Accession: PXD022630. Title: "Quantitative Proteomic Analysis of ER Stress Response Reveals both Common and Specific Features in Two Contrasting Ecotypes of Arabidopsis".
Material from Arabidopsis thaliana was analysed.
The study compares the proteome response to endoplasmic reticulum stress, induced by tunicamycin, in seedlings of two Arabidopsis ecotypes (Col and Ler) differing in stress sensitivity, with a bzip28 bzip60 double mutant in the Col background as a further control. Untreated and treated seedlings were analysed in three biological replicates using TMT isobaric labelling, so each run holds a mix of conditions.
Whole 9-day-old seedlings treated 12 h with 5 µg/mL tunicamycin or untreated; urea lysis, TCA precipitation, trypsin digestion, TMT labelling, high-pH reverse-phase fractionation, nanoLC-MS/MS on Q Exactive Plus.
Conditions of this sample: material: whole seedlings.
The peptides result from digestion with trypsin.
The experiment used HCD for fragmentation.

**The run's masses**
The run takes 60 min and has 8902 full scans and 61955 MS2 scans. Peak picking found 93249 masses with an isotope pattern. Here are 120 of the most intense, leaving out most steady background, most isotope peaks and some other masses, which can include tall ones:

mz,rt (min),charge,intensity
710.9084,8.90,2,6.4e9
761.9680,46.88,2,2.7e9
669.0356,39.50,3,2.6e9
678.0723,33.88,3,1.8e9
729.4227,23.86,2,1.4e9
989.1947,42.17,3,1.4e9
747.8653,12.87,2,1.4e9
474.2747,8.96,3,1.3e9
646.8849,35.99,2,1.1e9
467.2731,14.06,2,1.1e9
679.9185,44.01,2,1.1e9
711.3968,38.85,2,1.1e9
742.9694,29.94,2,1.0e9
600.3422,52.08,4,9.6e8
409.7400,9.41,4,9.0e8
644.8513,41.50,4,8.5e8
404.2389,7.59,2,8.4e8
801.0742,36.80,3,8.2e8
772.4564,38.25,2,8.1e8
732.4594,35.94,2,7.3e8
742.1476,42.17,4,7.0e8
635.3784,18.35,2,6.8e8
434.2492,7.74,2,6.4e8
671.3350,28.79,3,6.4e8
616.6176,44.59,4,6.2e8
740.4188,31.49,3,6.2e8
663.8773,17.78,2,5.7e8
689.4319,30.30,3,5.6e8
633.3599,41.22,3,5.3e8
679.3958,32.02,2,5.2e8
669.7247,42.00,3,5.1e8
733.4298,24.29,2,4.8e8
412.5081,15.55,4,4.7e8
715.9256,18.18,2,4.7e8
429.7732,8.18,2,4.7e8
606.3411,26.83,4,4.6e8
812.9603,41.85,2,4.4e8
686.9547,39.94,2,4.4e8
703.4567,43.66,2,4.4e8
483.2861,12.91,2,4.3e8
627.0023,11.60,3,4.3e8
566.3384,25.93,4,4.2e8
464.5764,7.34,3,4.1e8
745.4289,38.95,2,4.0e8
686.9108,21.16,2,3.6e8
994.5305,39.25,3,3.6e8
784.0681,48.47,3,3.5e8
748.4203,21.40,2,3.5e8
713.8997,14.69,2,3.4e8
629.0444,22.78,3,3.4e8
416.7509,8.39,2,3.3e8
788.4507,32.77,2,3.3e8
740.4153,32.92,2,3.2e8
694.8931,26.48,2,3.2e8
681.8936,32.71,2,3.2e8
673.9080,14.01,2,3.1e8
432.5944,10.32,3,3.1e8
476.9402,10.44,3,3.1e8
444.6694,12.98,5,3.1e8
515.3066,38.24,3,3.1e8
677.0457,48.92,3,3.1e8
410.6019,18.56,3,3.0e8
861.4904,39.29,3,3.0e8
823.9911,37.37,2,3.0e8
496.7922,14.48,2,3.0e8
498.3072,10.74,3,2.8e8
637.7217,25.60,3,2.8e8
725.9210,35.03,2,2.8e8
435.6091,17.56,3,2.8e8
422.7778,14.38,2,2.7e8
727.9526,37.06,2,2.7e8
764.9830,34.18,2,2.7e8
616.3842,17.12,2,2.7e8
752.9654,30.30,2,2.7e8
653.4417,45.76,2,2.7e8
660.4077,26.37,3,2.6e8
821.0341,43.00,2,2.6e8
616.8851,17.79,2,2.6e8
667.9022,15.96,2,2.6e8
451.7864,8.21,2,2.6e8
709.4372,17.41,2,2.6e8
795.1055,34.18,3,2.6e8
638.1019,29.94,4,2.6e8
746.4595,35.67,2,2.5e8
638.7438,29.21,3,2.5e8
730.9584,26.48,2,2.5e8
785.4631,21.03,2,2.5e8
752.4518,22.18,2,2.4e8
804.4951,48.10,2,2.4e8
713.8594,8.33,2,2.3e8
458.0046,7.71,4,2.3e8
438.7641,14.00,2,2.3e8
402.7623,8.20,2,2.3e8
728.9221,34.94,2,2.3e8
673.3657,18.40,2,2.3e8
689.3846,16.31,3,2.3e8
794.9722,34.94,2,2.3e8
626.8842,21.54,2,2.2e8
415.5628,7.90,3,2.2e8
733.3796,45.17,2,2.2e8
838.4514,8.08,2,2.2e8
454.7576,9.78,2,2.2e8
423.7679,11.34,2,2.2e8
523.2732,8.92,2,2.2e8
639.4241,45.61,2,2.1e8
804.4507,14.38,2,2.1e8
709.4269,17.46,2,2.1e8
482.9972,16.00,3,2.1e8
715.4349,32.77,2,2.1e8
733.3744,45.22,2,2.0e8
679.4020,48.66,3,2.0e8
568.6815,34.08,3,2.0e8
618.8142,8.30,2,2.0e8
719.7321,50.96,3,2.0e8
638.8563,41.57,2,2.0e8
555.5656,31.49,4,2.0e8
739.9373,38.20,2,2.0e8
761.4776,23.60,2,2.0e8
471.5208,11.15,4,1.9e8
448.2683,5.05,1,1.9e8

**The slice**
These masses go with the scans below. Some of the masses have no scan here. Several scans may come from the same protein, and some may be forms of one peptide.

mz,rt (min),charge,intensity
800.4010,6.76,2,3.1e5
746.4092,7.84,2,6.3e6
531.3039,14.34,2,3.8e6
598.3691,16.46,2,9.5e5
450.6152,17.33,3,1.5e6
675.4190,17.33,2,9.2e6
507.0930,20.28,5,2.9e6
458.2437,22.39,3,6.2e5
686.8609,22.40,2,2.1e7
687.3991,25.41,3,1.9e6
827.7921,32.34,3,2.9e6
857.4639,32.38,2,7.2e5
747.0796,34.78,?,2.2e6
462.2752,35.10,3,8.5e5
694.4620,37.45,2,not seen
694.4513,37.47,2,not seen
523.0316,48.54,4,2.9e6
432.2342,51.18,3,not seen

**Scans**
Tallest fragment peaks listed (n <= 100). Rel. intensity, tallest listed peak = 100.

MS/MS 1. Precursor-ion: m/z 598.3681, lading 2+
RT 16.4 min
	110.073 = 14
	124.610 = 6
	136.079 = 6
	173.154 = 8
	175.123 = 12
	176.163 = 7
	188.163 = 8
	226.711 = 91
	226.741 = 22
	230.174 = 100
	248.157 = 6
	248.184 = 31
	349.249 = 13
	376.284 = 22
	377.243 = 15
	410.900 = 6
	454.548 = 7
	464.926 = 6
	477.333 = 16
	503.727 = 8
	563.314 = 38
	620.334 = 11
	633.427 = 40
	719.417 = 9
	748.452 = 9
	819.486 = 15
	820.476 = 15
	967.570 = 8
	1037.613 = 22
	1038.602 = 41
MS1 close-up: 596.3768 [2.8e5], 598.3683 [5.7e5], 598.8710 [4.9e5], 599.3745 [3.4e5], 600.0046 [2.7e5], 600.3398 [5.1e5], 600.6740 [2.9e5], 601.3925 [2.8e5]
Annotation: cleaved tag = 230.17 | y4 = 633.43 | b3 = 563.31 | y1 = 376.28 | y2 = 477.33 | y6+i = 820.48 | b1 = 377.24 | y6 = 819.49 | a1 = 349.25 | b4 = 620.33 | y5 = 748.45 | b5 = 719.42
Call: [TMT6plex]-FADGVTK[TMT6plex] [95%]
Protein: 2-oxoadipate dioxygenase/decarboxylase, chloroplastic (At1g07040, Q9LMJ7)

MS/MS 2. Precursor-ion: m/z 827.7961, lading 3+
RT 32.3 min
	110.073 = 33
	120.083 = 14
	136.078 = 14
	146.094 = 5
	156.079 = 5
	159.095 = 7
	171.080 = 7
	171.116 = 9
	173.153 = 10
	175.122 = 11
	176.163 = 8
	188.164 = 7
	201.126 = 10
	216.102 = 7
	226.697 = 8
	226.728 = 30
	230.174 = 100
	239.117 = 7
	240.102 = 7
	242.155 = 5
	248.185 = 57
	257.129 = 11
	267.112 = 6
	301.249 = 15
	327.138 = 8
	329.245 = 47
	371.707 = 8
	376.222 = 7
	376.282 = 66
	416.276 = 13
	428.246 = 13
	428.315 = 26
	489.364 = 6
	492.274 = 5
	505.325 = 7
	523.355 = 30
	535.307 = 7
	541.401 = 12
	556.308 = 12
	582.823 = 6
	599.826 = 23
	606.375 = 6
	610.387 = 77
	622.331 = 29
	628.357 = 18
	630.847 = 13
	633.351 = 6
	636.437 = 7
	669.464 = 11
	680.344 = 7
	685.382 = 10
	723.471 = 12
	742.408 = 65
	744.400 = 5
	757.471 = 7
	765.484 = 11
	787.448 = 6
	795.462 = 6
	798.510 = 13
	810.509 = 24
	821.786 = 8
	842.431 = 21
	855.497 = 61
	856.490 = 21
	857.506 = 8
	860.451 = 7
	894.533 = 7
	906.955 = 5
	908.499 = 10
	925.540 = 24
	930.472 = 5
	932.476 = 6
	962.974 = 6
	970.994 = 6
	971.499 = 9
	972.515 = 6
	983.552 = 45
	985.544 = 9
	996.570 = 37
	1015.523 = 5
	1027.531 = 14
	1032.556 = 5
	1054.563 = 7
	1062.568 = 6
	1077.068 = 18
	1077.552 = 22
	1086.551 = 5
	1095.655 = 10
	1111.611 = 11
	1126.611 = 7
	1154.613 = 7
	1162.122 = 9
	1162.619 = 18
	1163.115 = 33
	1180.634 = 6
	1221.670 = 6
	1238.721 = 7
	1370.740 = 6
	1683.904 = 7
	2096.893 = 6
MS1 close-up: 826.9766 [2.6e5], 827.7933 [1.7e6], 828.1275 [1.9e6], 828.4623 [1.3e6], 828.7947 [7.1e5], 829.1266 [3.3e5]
Annotation: cleaved tag = 230.17 | y3 = 610.39 | y1 = 376.28 | b6 = 742.41 | b7 = 855.50 | b1 = 329.25 | b8 = 983.55 | y7 = 996.57 | y2 = 523.36 | y6 = 925.54 | y5 = 810.51 | y19^2+i = 1077.55 | b7+i = 856.49 | b4 = 628.36 | y19^2 = 1077.07 | a1 = 301.25 | imm. F = 120.08 | b2 = 416.28 | y4 = 723.47 | b9 = 1111.61 | int. QQ = 257.13 | y6-NH3 = 908.50 | y8 = 1095.66 | b5 = 685.38 | int. TV = 201.13 | int. GL = 171.12 | int. PDGG = 327.14 | b7+2i = 857.51 | precursor-H2O^3 = 821.79 | int. QS = 216.10 | y11 = 1370.74 | y10-H2O^2 = 633.35 | b10-H2O = 1180.63 | int. LQ = 242.16
Call: [TMT6plex]-VSPDGGLQQSSTVADSISFK[TMT6plex] [99%]
Protein: 2-oxoadipate dioxygenase/decarboxylase, chloroplastic (At1g07040, Q9LMJ7)

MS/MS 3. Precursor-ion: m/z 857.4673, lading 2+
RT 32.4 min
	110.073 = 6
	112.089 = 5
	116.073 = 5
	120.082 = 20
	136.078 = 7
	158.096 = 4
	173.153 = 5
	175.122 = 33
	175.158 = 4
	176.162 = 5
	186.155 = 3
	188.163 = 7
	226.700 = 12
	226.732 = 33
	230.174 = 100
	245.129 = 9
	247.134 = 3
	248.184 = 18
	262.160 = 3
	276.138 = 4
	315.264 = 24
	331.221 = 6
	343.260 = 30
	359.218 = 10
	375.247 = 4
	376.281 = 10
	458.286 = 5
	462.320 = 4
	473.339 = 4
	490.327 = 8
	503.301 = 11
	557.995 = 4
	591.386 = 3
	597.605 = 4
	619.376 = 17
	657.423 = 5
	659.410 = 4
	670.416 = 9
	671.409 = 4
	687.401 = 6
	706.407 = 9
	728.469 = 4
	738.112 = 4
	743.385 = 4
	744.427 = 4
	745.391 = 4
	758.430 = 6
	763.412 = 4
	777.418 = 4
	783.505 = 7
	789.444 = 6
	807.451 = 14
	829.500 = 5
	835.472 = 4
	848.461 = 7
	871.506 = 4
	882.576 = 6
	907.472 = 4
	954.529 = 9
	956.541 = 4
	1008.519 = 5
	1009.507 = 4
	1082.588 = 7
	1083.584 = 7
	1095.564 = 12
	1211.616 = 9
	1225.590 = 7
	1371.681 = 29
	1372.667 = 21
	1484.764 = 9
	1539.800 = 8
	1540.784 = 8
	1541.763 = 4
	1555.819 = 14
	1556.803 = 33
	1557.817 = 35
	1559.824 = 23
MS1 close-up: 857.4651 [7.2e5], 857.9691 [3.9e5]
Annotation: cleaved tag = 230.17 | y1 = 175.12 | b1 = 343.26 | y11 = 1371.68 | a1 = 315.26 | y11+i = 1372.67 | imm. F = 120.08 | b3 = 619.38 | b5 = 807.45 | y9 = 1095.56 | y4 = 503.30 | y2-NH3 = 245.13 | b8 = 1211.62 | b4 = 706.41 | b6 = 954.53 | b11+i = 1540.78 | b11 = 1539.80 | b2 = 490.33 | b7+i = 1083.58 | b7 = 1082.59 | precursor-H2O^2 = 848.46 | b5-H2O = 789.44 | imm. R-NH3 = 112.09 | y8 = 1008.52 | y1-NH3 = 158.10 | b11+2i = 1541.76 | y8+i = 1009.51 | y3 = 375.25 | y7 = 907.47 | y6-NH3 = 743.39 | a2 = 462.32 | y2 = 262.16 | a3 = 591.39
Call: [TMT6plex]-IFESTFQEQLSR [99%]
Protein: 2-oxoadipate dioxygenase/decarboxylase, chloroplastic (At1g07040, Q9LMJ7)

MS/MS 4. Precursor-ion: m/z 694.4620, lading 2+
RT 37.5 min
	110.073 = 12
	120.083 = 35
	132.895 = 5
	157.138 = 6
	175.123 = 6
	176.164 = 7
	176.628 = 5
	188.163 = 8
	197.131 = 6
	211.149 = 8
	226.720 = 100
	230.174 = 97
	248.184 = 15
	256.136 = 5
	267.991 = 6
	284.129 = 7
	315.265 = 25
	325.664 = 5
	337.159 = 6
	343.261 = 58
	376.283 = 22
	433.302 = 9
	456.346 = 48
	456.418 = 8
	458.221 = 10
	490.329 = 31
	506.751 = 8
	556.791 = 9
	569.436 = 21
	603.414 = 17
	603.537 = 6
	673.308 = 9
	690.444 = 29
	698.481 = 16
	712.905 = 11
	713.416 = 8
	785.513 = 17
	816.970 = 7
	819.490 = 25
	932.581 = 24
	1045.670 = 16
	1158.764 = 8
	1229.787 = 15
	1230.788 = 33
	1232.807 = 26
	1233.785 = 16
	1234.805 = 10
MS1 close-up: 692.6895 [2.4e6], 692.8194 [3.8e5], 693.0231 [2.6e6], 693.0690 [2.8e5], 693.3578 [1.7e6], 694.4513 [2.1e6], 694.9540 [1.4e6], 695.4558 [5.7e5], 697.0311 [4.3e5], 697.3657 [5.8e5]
Annotation: cleaved tag = 230.17 | b1 = 343.26 | b2 = 456.35 | y3 = 490.33 | y5 = 690.44 | y6 = 819.49 | a1 = 315.27 | y7 = 932.58 | y1 = 376.28 | b3 = 569.44 | b5 = 785.51 | y4 = 603.41 | y8 = 1045.67 | b4 = 698.48 | y2 = 433.30
Call: [TMT6plex]-LLLESLGGK[TMT6plex] [99%]
Protein: DJ-1 protein homolog E (DJ1E, Q9ZV19)

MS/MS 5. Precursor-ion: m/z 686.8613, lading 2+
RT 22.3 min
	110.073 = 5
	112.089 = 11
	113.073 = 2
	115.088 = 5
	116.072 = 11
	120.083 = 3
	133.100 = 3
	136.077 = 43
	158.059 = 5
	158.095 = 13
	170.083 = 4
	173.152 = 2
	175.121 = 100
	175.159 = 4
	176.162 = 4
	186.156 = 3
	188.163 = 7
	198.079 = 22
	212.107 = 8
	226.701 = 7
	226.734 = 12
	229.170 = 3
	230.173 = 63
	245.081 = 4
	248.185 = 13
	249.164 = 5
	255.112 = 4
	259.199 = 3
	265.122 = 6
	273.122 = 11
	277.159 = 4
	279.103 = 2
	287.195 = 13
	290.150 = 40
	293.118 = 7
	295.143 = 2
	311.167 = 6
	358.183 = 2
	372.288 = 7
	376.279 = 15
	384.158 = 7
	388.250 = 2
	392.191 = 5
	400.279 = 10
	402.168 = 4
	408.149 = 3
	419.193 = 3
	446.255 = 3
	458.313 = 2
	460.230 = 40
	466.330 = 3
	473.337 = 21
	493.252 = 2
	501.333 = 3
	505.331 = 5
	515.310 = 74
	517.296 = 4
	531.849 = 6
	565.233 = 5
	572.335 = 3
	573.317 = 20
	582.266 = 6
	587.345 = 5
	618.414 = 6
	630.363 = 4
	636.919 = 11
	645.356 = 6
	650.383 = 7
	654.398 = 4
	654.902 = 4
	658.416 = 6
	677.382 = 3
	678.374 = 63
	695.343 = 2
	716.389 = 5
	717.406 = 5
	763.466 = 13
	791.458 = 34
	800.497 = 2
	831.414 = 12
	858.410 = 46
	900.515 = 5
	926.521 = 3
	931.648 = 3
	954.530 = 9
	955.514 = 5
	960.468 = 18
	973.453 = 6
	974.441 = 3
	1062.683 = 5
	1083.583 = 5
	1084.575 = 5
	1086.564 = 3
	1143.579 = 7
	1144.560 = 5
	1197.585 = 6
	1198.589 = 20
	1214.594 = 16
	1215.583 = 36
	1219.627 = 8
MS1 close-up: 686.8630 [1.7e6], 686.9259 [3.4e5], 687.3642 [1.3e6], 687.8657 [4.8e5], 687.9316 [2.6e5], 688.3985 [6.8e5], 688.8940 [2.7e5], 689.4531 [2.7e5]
Annotation: y1 = 175.12 | b3 = 515.31 | cleaved tag = 230.17 | b4 = 678.37 | y6 = 858.41 | imm. Y = 136.08 | y2 = 290.15 | b5 = 791.46 | b8 = 1198.59 | y1-NH3 = 158.10 | b1 = 287.20 | a5 = 763.47 | imm. R-NH3 = 112.09 | y2-NH3 = 273.12 | b2 = 400.28 | b6 = 954.53 | a2 = 372.29 | a4 = 650.38 | int. YE = 293.12 | int. YE-CO = 265.12 | y4 = 582.27 | y7 = 973.45 | b7+i = 1084.58 | y4-NH3 = 565.23 | int. LDY = 392.19 | int. YI-CO = 249.16 | b7 = 1083.58 | int. ED = 245.08 | int. YI = 277.16 | y3-NH3 = 402.17 | a1 = 259.20 | a6 = 926.52 | int. YED = 408.15 | y7+i = 974.44 | y3 = 419.19 | y5 = 695.34 | int. DY = 279.10
Call: [TMT6plex]-GLDYIYEDR [99%]
Protein: NAD(P)H-quinone oxidoreductase subunit O, chloroplastic (ndhO, Q9S829)

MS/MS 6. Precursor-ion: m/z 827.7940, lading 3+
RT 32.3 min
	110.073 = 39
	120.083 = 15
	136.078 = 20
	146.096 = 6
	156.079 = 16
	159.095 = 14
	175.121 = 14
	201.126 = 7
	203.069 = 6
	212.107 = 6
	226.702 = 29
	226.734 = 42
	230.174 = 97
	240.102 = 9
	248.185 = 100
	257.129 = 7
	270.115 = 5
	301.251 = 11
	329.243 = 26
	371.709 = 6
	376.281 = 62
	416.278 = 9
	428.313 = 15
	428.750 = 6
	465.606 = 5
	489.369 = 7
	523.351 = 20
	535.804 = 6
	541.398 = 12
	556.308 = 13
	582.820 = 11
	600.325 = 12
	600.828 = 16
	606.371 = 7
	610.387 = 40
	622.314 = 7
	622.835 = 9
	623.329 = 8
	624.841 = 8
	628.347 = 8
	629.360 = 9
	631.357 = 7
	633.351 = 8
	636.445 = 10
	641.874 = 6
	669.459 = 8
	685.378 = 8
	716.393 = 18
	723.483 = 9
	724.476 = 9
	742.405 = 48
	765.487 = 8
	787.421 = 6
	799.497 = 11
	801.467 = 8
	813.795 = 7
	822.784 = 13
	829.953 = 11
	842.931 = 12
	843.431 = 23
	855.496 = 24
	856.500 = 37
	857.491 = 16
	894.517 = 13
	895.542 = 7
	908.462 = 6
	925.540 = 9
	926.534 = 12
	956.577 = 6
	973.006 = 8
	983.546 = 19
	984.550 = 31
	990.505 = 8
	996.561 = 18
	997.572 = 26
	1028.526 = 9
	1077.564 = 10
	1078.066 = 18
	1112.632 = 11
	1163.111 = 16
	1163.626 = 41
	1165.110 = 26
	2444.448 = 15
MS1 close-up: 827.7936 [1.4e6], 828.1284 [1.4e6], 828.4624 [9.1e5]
Same precursor as scan 2 and at about the same time. Recurring here: scan 2's b7, b8, y1, y2, y3, y4, y6 and y7.
Annotation: cleaved tag = 230.17 | y1 = 376.28 | b6 = 742.41 | y3 = 610.39 | b1 = 329.24 | b7 = 855.50 | y2 = 523.35 | b8 = 983.55 | y7 = 996.56 | imm. F = 120.08 | a1 = 301.25 | y6 = 925.54 | y4 = 723.48 | b2 = 416.28 | y10-H2O^2 = 633.35 | b4 = 628.35 | b5 = 685.38 | int. PDG = 270.12
Call: [TMT6plex]-VSPDGGLQQSSTVADSISFK[TMT6plex] [99%]
Protein: 2-oxoadipate dioxygenase/decarboxylase, chloroplastic (At1g07040, Q9LMJ7)

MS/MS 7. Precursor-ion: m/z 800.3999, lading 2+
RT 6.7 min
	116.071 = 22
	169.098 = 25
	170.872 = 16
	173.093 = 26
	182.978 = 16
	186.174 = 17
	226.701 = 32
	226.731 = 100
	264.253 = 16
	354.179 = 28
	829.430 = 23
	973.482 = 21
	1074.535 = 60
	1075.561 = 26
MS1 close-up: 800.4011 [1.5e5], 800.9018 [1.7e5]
Annotation: b8 = 1074.54 | int. PAGQ = 354.18 | y2 = 173.09 | b5 = 829.43 | y1 = 116.07 | b7 = 973.48
Call: [TMT6plex]-QQQQSSGTPAGQGP [90%]
Protein: Flowering time control protein FPA (FPA, Q8LPQ9)

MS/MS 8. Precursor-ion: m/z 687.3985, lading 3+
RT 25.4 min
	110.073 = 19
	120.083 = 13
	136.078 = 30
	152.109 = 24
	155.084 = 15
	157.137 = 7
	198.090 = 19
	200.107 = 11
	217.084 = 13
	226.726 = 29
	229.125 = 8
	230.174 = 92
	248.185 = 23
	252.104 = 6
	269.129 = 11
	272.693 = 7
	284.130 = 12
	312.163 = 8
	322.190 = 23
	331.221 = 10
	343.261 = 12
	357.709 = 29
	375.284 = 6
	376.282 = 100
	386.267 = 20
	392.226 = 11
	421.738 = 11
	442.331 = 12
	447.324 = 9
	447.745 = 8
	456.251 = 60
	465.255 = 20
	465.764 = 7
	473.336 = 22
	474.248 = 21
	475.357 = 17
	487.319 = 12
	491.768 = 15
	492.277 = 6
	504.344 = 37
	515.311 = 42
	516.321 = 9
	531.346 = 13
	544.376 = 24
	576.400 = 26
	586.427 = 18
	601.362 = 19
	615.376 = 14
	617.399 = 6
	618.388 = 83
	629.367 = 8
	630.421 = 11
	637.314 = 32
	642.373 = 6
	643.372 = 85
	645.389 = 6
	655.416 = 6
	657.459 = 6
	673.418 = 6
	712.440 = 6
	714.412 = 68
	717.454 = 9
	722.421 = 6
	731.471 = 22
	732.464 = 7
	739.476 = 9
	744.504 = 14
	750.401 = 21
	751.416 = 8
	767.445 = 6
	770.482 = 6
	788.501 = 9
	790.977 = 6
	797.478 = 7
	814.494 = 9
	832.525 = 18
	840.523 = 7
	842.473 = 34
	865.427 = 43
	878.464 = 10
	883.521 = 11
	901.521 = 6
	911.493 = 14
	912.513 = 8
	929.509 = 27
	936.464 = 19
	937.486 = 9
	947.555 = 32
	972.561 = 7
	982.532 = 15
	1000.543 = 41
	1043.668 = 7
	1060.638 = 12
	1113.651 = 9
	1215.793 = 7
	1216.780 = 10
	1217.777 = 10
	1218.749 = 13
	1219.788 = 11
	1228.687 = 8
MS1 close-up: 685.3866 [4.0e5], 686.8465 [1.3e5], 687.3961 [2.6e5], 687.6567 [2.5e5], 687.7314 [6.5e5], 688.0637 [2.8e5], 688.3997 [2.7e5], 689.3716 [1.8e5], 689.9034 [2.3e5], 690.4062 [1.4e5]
Annotation: y1 = 376.28 | cleaved tag = 230.17 | b4 = 643.37 | y3 = 618.39 | b5 = 714.41 | b3 = 515.31 | b8 = 1000.54 | y2 = 504.34 | b6 = 842.47 | y6 = 947.56 | b7 = 929.51 | y4 = 731.47 | b2 = 386.27 | y3-NH3 = 601.36 | y5 = 832.53 | b8-H2O = 982.53 | a4 = 615.38 | b7-H2O = 911.49 | int. DT = 217.08 | a3 = 487.32 | y7 = 1060.64 | int. QA = 200.11 | b3+i = 516.32 | int. VE = 229.13 | y6-NH3^2 = 465.76 | y4+i = 732.46 | a8 = 972.56 | a7 = 901.52
Call: [TMT6plex]-GVEQAQSAIDTLNQK[TMT6plex] [99%]
Protein: Pentatricopeptide repeat-containing protein At4g38150 (At4g38150, Q9SZL5)

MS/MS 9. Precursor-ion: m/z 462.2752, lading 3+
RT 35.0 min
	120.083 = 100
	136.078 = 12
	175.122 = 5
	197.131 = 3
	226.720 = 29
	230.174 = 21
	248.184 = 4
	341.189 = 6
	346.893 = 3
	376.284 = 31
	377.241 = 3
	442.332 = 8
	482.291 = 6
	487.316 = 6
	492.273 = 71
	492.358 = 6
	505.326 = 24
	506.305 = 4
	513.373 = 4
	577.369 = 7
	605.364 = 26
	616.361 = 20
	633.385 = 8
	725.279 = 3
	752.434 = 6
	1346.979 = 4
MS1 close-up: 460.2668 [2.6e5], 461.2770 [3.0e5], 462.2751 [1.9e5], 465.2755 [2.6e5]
Annotation: imm. F = 120.08 | b2 = 492.27 | y1 = 376.28 | b3 = 605.36 | y2 = 505.33 | cleaved tag = 230.17 | y3-NH3 = 616.36 | y3 = 633.39 | a3 = 577.37 | b4 = 752.43 | y2-H2O = 487.32 | b1 = 377.24
Call: [TMT6plex]-FDIFQEK[TMT6plex] [99%]
Protein: H15 domain-containing protein (C24_LOCUS13037, A0A5S9XER3)

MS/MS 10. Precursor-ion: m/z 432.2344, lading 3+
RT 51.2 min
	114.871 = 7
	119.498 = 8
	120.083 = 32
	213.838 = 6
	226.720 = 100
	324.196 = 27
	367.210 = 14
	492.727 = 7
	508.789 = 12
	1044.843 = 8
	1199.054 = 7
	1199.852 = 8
Annotation: nothing assigned
Call: no confident match

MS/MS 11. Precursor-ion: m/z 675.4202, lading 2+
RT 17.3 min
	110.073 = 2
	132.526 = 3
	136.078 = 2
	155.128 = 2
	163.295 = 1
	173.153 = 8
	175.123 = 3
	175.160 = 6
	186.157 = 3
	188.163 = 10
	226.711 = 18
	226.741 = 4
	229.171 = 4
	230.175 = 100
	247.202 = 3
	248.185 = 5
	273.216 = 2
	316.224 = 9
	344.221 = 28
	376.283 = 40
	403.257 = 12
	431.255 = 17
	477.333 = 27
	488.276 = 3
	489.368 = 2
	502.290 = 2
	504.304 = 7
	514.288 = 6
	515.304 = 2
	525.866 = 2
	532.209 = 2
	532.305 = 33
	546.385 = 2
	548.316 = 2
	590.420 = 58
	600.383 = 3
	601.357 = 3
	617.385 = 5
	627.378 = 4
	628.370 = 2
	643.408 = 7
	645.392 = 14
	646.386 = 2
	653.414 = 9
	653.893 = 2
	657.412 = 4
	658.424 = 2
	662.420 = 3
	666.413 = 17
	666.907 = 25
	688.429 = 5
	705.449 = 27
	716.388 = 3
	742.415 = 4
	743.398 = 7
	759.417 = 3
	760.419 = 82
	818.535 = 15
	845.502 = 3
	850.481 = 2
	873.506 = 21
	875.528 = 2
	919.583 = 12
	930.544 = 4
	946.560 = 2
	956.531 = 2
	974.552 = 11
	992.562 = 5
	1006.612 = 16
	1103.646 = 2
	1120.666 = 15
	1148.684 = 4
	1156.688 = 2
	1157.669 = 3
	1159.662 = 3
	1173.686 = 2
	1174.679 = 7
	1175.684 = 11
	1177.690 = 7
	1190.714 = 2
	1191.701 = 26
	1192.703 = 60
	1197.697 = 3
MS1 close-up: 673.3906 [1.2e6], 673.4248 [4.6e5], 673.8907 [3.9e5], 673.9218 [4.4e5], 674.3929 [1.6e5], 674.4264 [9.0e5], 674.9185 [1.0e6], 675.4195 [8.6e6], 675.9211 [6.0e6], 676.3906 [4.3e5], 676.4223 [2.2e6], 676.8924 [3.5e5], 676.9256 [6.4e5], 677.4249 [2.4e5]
Annotation: cleaved tag = 230.18 | b5 = 760.42 | y3 = 590.42 | y1 = 376.28 | b3 = 532.31 | b1 = 344.22 | y2 = 477.33 | y4 = 705.45 | precursor-NH3^2 = 666.91 | b6 = 873.51 | b2 = 431.26 | precursor-H2O^2 = 666.41 | y7 = 1006.61 | y5 = 818.54 | b4 = 645.39 | y6 = 919.58 | a2 = 403.26 | b7 = 974.55 | a1 = 316.22 | b5-NH3 = 743.40 | a3 = 504.30 | b3-H2O = 514.29 | b4-H2O = 627.38 | b5-H2O = 742.42 | a6 = 845.50 | b4+i = 646.39 | b4-NH3 = 628.37 | a7 = 946.56
Call: [TMT6plex]-NSTIDLTK[TMT6plex] [99%]
Protein: Fatty-acid-binding protein 1 (FAP1, Q9M1X2)

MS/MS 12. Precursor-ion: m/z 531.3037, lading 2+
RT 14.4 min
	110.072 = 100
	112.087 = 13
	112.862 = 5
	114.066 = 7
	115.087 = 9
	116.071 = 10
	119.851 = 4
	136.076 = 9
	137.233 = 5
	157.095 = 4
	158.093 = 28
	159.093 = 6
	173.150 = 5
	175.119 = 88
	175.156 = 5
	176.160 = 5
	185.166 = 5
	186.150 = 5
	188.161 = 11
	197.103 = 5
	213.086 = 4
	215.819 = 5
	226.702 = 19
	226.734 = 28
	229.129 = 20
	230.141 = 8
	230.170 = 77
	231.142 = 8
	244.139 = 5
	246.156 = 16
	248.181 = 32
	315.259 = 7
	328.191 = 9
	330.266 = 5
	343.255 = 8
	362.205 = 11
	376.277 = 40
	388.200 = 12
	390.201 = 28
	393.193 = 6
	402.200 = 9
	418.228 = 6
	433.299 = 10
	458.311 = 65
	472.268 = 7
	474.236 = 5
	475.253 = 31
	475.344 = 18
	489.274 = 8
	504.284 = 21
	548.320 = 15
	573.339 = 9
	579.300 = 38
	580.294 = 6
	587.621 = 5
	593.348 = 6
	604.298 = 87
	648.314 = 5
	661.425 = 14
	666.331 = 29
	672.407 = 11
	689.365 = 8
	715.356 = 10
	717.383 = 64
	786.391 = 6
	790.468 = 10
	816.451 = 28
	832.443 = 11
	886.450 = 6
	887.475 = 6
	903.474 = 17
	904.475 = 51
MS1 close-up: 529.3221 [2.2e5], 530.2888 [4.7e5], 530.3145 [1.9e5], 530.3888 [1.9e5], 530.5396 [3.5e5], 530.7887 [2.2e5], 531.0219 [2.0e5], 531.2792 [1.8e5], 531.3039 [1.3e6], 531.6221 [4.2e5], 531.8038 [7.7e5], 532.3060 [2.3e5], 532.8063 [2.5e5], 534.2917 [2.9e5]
Annotation: y1 = 175.12 | b3 = 604.30 | cleaved tag = 230.17 | y4 = 458.31 | b4 = 717.38 | y1-NH3 = 158.09 | b5 = 816.45 | b1 = 390.20 | y2-NH3 = 229.13 | y2 = 246.16 | imm. R-NH3 = 112.09 | a1 = 362.21 | y6 = 672.41 | int. VDL = 328.19 | y5 = 573.34 | b2 = 489.27 | y1-NH3+i = 159.09
Call: [TMT6plex]-C[Carbamidomethyl]VDLVAR [90%]
Protein: DJ-1 protein homolog E (DJ1E, Q9ZV19)

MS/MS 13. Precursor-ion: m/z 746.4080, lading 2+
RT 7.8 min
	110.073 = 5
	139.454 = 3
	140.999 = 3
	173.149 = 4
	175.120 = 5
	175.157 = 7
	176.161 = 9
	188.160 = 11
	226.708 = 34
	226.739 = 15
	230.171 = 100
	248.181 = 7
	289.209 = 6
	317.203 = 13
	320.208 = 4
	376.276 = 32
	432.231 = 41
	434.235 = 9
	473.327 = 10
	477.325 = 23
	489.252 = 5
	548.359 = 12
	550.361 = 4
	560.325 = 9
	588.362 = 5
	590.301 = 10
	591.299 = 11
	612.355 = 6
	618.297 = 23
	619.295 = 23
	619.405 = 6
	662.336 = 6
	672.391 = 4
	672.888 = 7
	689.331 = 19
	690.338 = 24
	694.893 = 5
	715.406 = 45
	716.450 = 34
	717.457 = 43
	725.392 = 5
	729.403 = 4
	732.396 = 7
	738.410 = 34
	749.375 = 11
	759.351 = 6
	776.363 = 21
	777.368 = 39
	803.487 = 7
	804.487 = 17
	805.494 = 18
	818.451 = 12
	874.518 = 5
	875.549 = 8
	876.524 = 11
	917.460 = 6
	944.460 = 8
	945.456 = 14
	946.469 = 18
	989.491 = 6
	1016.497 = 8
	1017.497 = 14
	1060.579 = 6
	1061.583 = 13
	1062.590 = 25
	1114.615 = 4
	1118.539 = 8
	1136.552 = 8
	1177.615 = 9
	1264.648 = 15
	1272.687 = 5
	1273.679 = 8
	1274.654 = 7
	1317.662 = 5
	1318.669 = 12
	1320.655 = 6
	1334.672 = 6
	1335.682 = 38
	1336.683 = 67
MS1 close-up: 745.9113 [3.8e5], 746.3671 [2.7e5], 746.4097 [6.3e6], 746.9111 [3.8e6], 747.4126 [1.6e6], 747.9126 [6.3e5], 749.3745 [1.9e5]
Annotation: cleaved tag = 230.17 | b2 = 432.23 | y5 = 716.45 | y1 = 376.28 | y2 = 477.33 | b4 = 618.30 | b6 = 776.36 | b5 = 689.33 | b1 = 317.20 | y3 = 548.36 | a4 = 590.30 | b8 = 944.46 | y6 = 803.49 | y9 = 1060.58 | a1 = 289.21 | y4 = 619.41 | y7 = 874.52 | b3 = 489.25
Call: [TMT6plex]-SDGEASPAATK[TMT6plex] [90%]
Protein: NAD(P)H-quinone oxidoreductase subunit O, chloroplastic (ndhO, Q9S829)

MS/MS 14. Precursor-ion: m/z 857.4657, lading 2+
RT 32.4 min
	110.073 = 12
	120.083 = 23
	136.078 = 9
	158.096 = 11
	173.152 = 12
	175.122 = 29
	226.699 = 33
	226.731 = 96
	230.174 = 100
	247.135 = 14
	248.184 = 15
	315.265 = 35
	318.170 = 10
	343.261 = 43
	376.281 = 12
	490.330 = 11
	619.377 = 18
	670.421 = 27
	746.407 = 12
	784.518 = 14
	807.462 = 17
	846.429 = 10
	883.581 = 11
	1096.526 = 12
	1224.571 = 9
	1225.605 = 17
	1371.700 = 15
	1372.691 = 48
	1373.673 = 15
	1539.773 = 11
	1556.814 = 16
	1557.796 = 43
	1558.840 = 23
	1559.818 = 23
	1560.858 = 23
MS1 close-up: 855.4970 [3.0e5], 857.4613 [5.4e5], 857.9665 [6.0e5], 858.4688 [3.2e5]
The same precursor as scan 3 and at about the same time. Shared peaks include scan 3's b1, b2, b3, b5, y1 and y11.
Annotation: cleaved tag = 230.17 | b1 = 343.26 | a1 = 315.27 | y1 = 175.12 | imm. F = 120.08 | b3 = 619.38 | b5 = 807.46 | y11 = 1371.70 | b2 = 490.33 | y1-NH3 = 158.10
Call: [TMT6plex]-IFESTFQEQLSR [90%]
Protein: 2-oxoadipate dioxygenase/decarboxylase, chloroplastic (At1g07040, Q9LMJ7)

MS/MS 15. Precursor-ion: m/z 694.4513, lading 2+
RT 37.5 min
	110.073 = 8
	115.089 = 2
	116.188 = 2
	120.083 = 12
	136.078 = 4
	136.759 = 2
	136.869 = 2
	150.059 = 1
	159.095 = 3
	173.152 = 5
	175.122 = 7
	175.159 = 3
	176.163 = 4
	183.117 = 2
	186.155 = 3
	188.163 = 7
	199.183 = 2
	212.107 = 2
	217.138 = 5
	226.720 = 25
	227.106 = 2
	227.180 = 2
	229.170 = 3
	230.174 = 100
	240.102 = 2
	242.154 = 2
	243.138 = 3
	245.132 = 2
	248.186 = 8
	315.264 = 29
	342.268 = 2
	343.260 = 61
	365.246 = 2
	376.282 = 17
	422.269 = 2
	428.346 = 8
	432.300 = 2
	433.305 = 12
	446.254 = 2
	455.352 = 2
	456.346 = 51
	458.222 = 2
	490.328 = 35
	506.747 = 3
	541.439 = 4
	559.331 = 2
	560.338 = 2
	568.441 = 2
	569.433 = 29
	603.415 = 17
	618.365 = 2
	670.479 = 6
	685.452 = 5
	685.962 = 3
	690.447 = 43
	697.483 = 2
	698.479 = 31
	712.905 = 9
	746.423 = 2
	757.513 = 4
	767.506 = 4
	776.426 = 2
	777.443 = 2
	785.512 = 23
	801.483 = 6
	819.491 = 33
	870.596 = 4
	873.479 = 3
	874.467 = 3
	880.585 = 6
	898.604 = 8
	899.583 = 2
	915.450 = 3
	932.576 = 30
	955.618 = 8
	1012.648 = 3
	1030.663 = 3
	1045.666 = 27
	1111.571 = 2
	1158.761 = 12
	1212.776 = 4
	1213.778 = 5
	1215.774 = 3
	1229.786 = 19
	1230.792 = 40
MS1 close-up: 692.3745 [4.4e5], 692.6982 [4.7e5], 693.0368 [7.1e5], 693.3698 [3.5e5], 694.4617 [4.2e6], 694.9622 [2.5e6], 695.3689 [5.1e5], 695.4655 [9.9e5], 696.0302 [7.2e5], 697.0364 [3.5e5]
Same precursor as scan 4 and at about the same time. Recurring here: scan 4's y1, y2, y3, y4, y5, y6, y7 and y8.
Annotation: cleaved tag = 230.17 | b1 = 343.26 | b2 = 456.35 | y5 = 690.45 | y3 = 490.33 | y6 = 819.49 | b4 = 698.48 | y7 = 932.58 | b3 = 569.43 | a1 = 315.26 | y8 = 1045.67 | b5 = 785.51 | y1 = 376.28 | y4 = 603.42 | y2 = 433.31 | b6 = 898.60 | b7 = 955.62 | b6-H2O = 880.59 | y6-H2O = 801.48 | a4 = 670.48 | precursor-H2O^2 = 685.45 | b5-H2O = 767.51 | a3 = 541.44 | a6 = 870.60 | a5 = 757.51 | precursor-H2O^2+i = 685.96 | b8 = 1012.65 | int. LE = 243.14 | int. LL-CO = 199.18 | int. LL = 227.18
Call: [TMT6plex]-LLLESLGGK[TMT6plex] [90%]
Protein: DJ-1 protein homolog E (DJ1E, Q9ZV19)

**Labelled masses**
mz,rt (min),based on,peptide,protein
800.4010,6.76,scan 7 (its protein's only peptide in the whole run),[TMT6plex]-QQQQSSGTPAGQGP,FPA (rests on one peptide)
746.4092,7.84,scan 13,[TMT6plex]-SDGEASPAATK[TMT6plex],ndhO
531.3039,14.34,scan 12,[TMT6plex]-C[Carbamidomethyl]VDLVAR,DJ1E
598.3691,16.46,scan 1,[TMT6plex]-FADGVTK[TMT6plex],At1g07040
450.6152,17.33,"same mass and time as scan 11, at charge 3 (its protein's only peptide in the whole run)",[TMT6plex]-NSTIDLTK[TMT6plex],FAP1 (rests on one peptide)
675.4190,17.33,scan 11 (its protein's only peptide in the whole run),[TMT6plex]-NSTIDLTK[TMT6plex],FAP1 (rests on one peptide)
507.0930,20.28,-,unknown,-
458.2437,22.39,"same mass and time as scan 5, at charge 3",[TMT6plex]-GLDYIYEDR,ndhO
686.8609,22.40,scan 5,[TMT6plex]-GLDYIYEDR,ndhO
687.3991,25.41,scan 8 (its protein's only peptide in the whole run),[TMT6plex]-GVEQAQSAIDTLNQK[TMT6plex],At4g38150 (rests on one peptide)
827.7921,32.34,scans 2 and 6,[TMT6plex]-VSPDGGLQQSSTVADSISFK[TMT6plex],At1g07040
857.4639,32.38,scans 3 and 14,[TMT6plex]-IFESTFQEQLSR,At1g07040
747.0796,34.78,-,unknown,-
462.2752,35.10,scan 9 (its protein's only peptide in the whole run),[TMT6plex]-FDIFQEK[TMT6plex],H15 domain-containing protein (A0A5S9XER3) (rests on one peptide)
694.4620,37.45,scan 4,[TMT6plex]-LLLESLGGK[TMT6plex],DJ1E
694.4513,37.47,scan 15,[TMT6plex]-LLLESLGGK[TMT6plex],DJ1E
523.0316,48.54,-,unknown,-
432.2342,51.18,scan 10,unknown,-

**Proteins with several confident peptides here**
- Scans 1, 2, 3, 6 and 14: 3 peptides of 2-oxoadipate dioxygenase/decarboxylase, chloroplastic (At1g07040, Q9LMJ7). These scans cover residues 288-314 and 357-368 of its 371 residues.
- Scans 4, 12 and 15: 2 peptides of DJ-1 protein homolog E (DJ1E, Q9ZV19). These scans cover residues 104-110 and 193-201 of its 398 residues.
- Scans 5 and 13: 2 peptides of NAD(P)H-quinone oxidoreductase subunit O, chloroplastic (ndhO, Q9S829). These scans cover residues 52-62 and 105-113 of its 158 residues.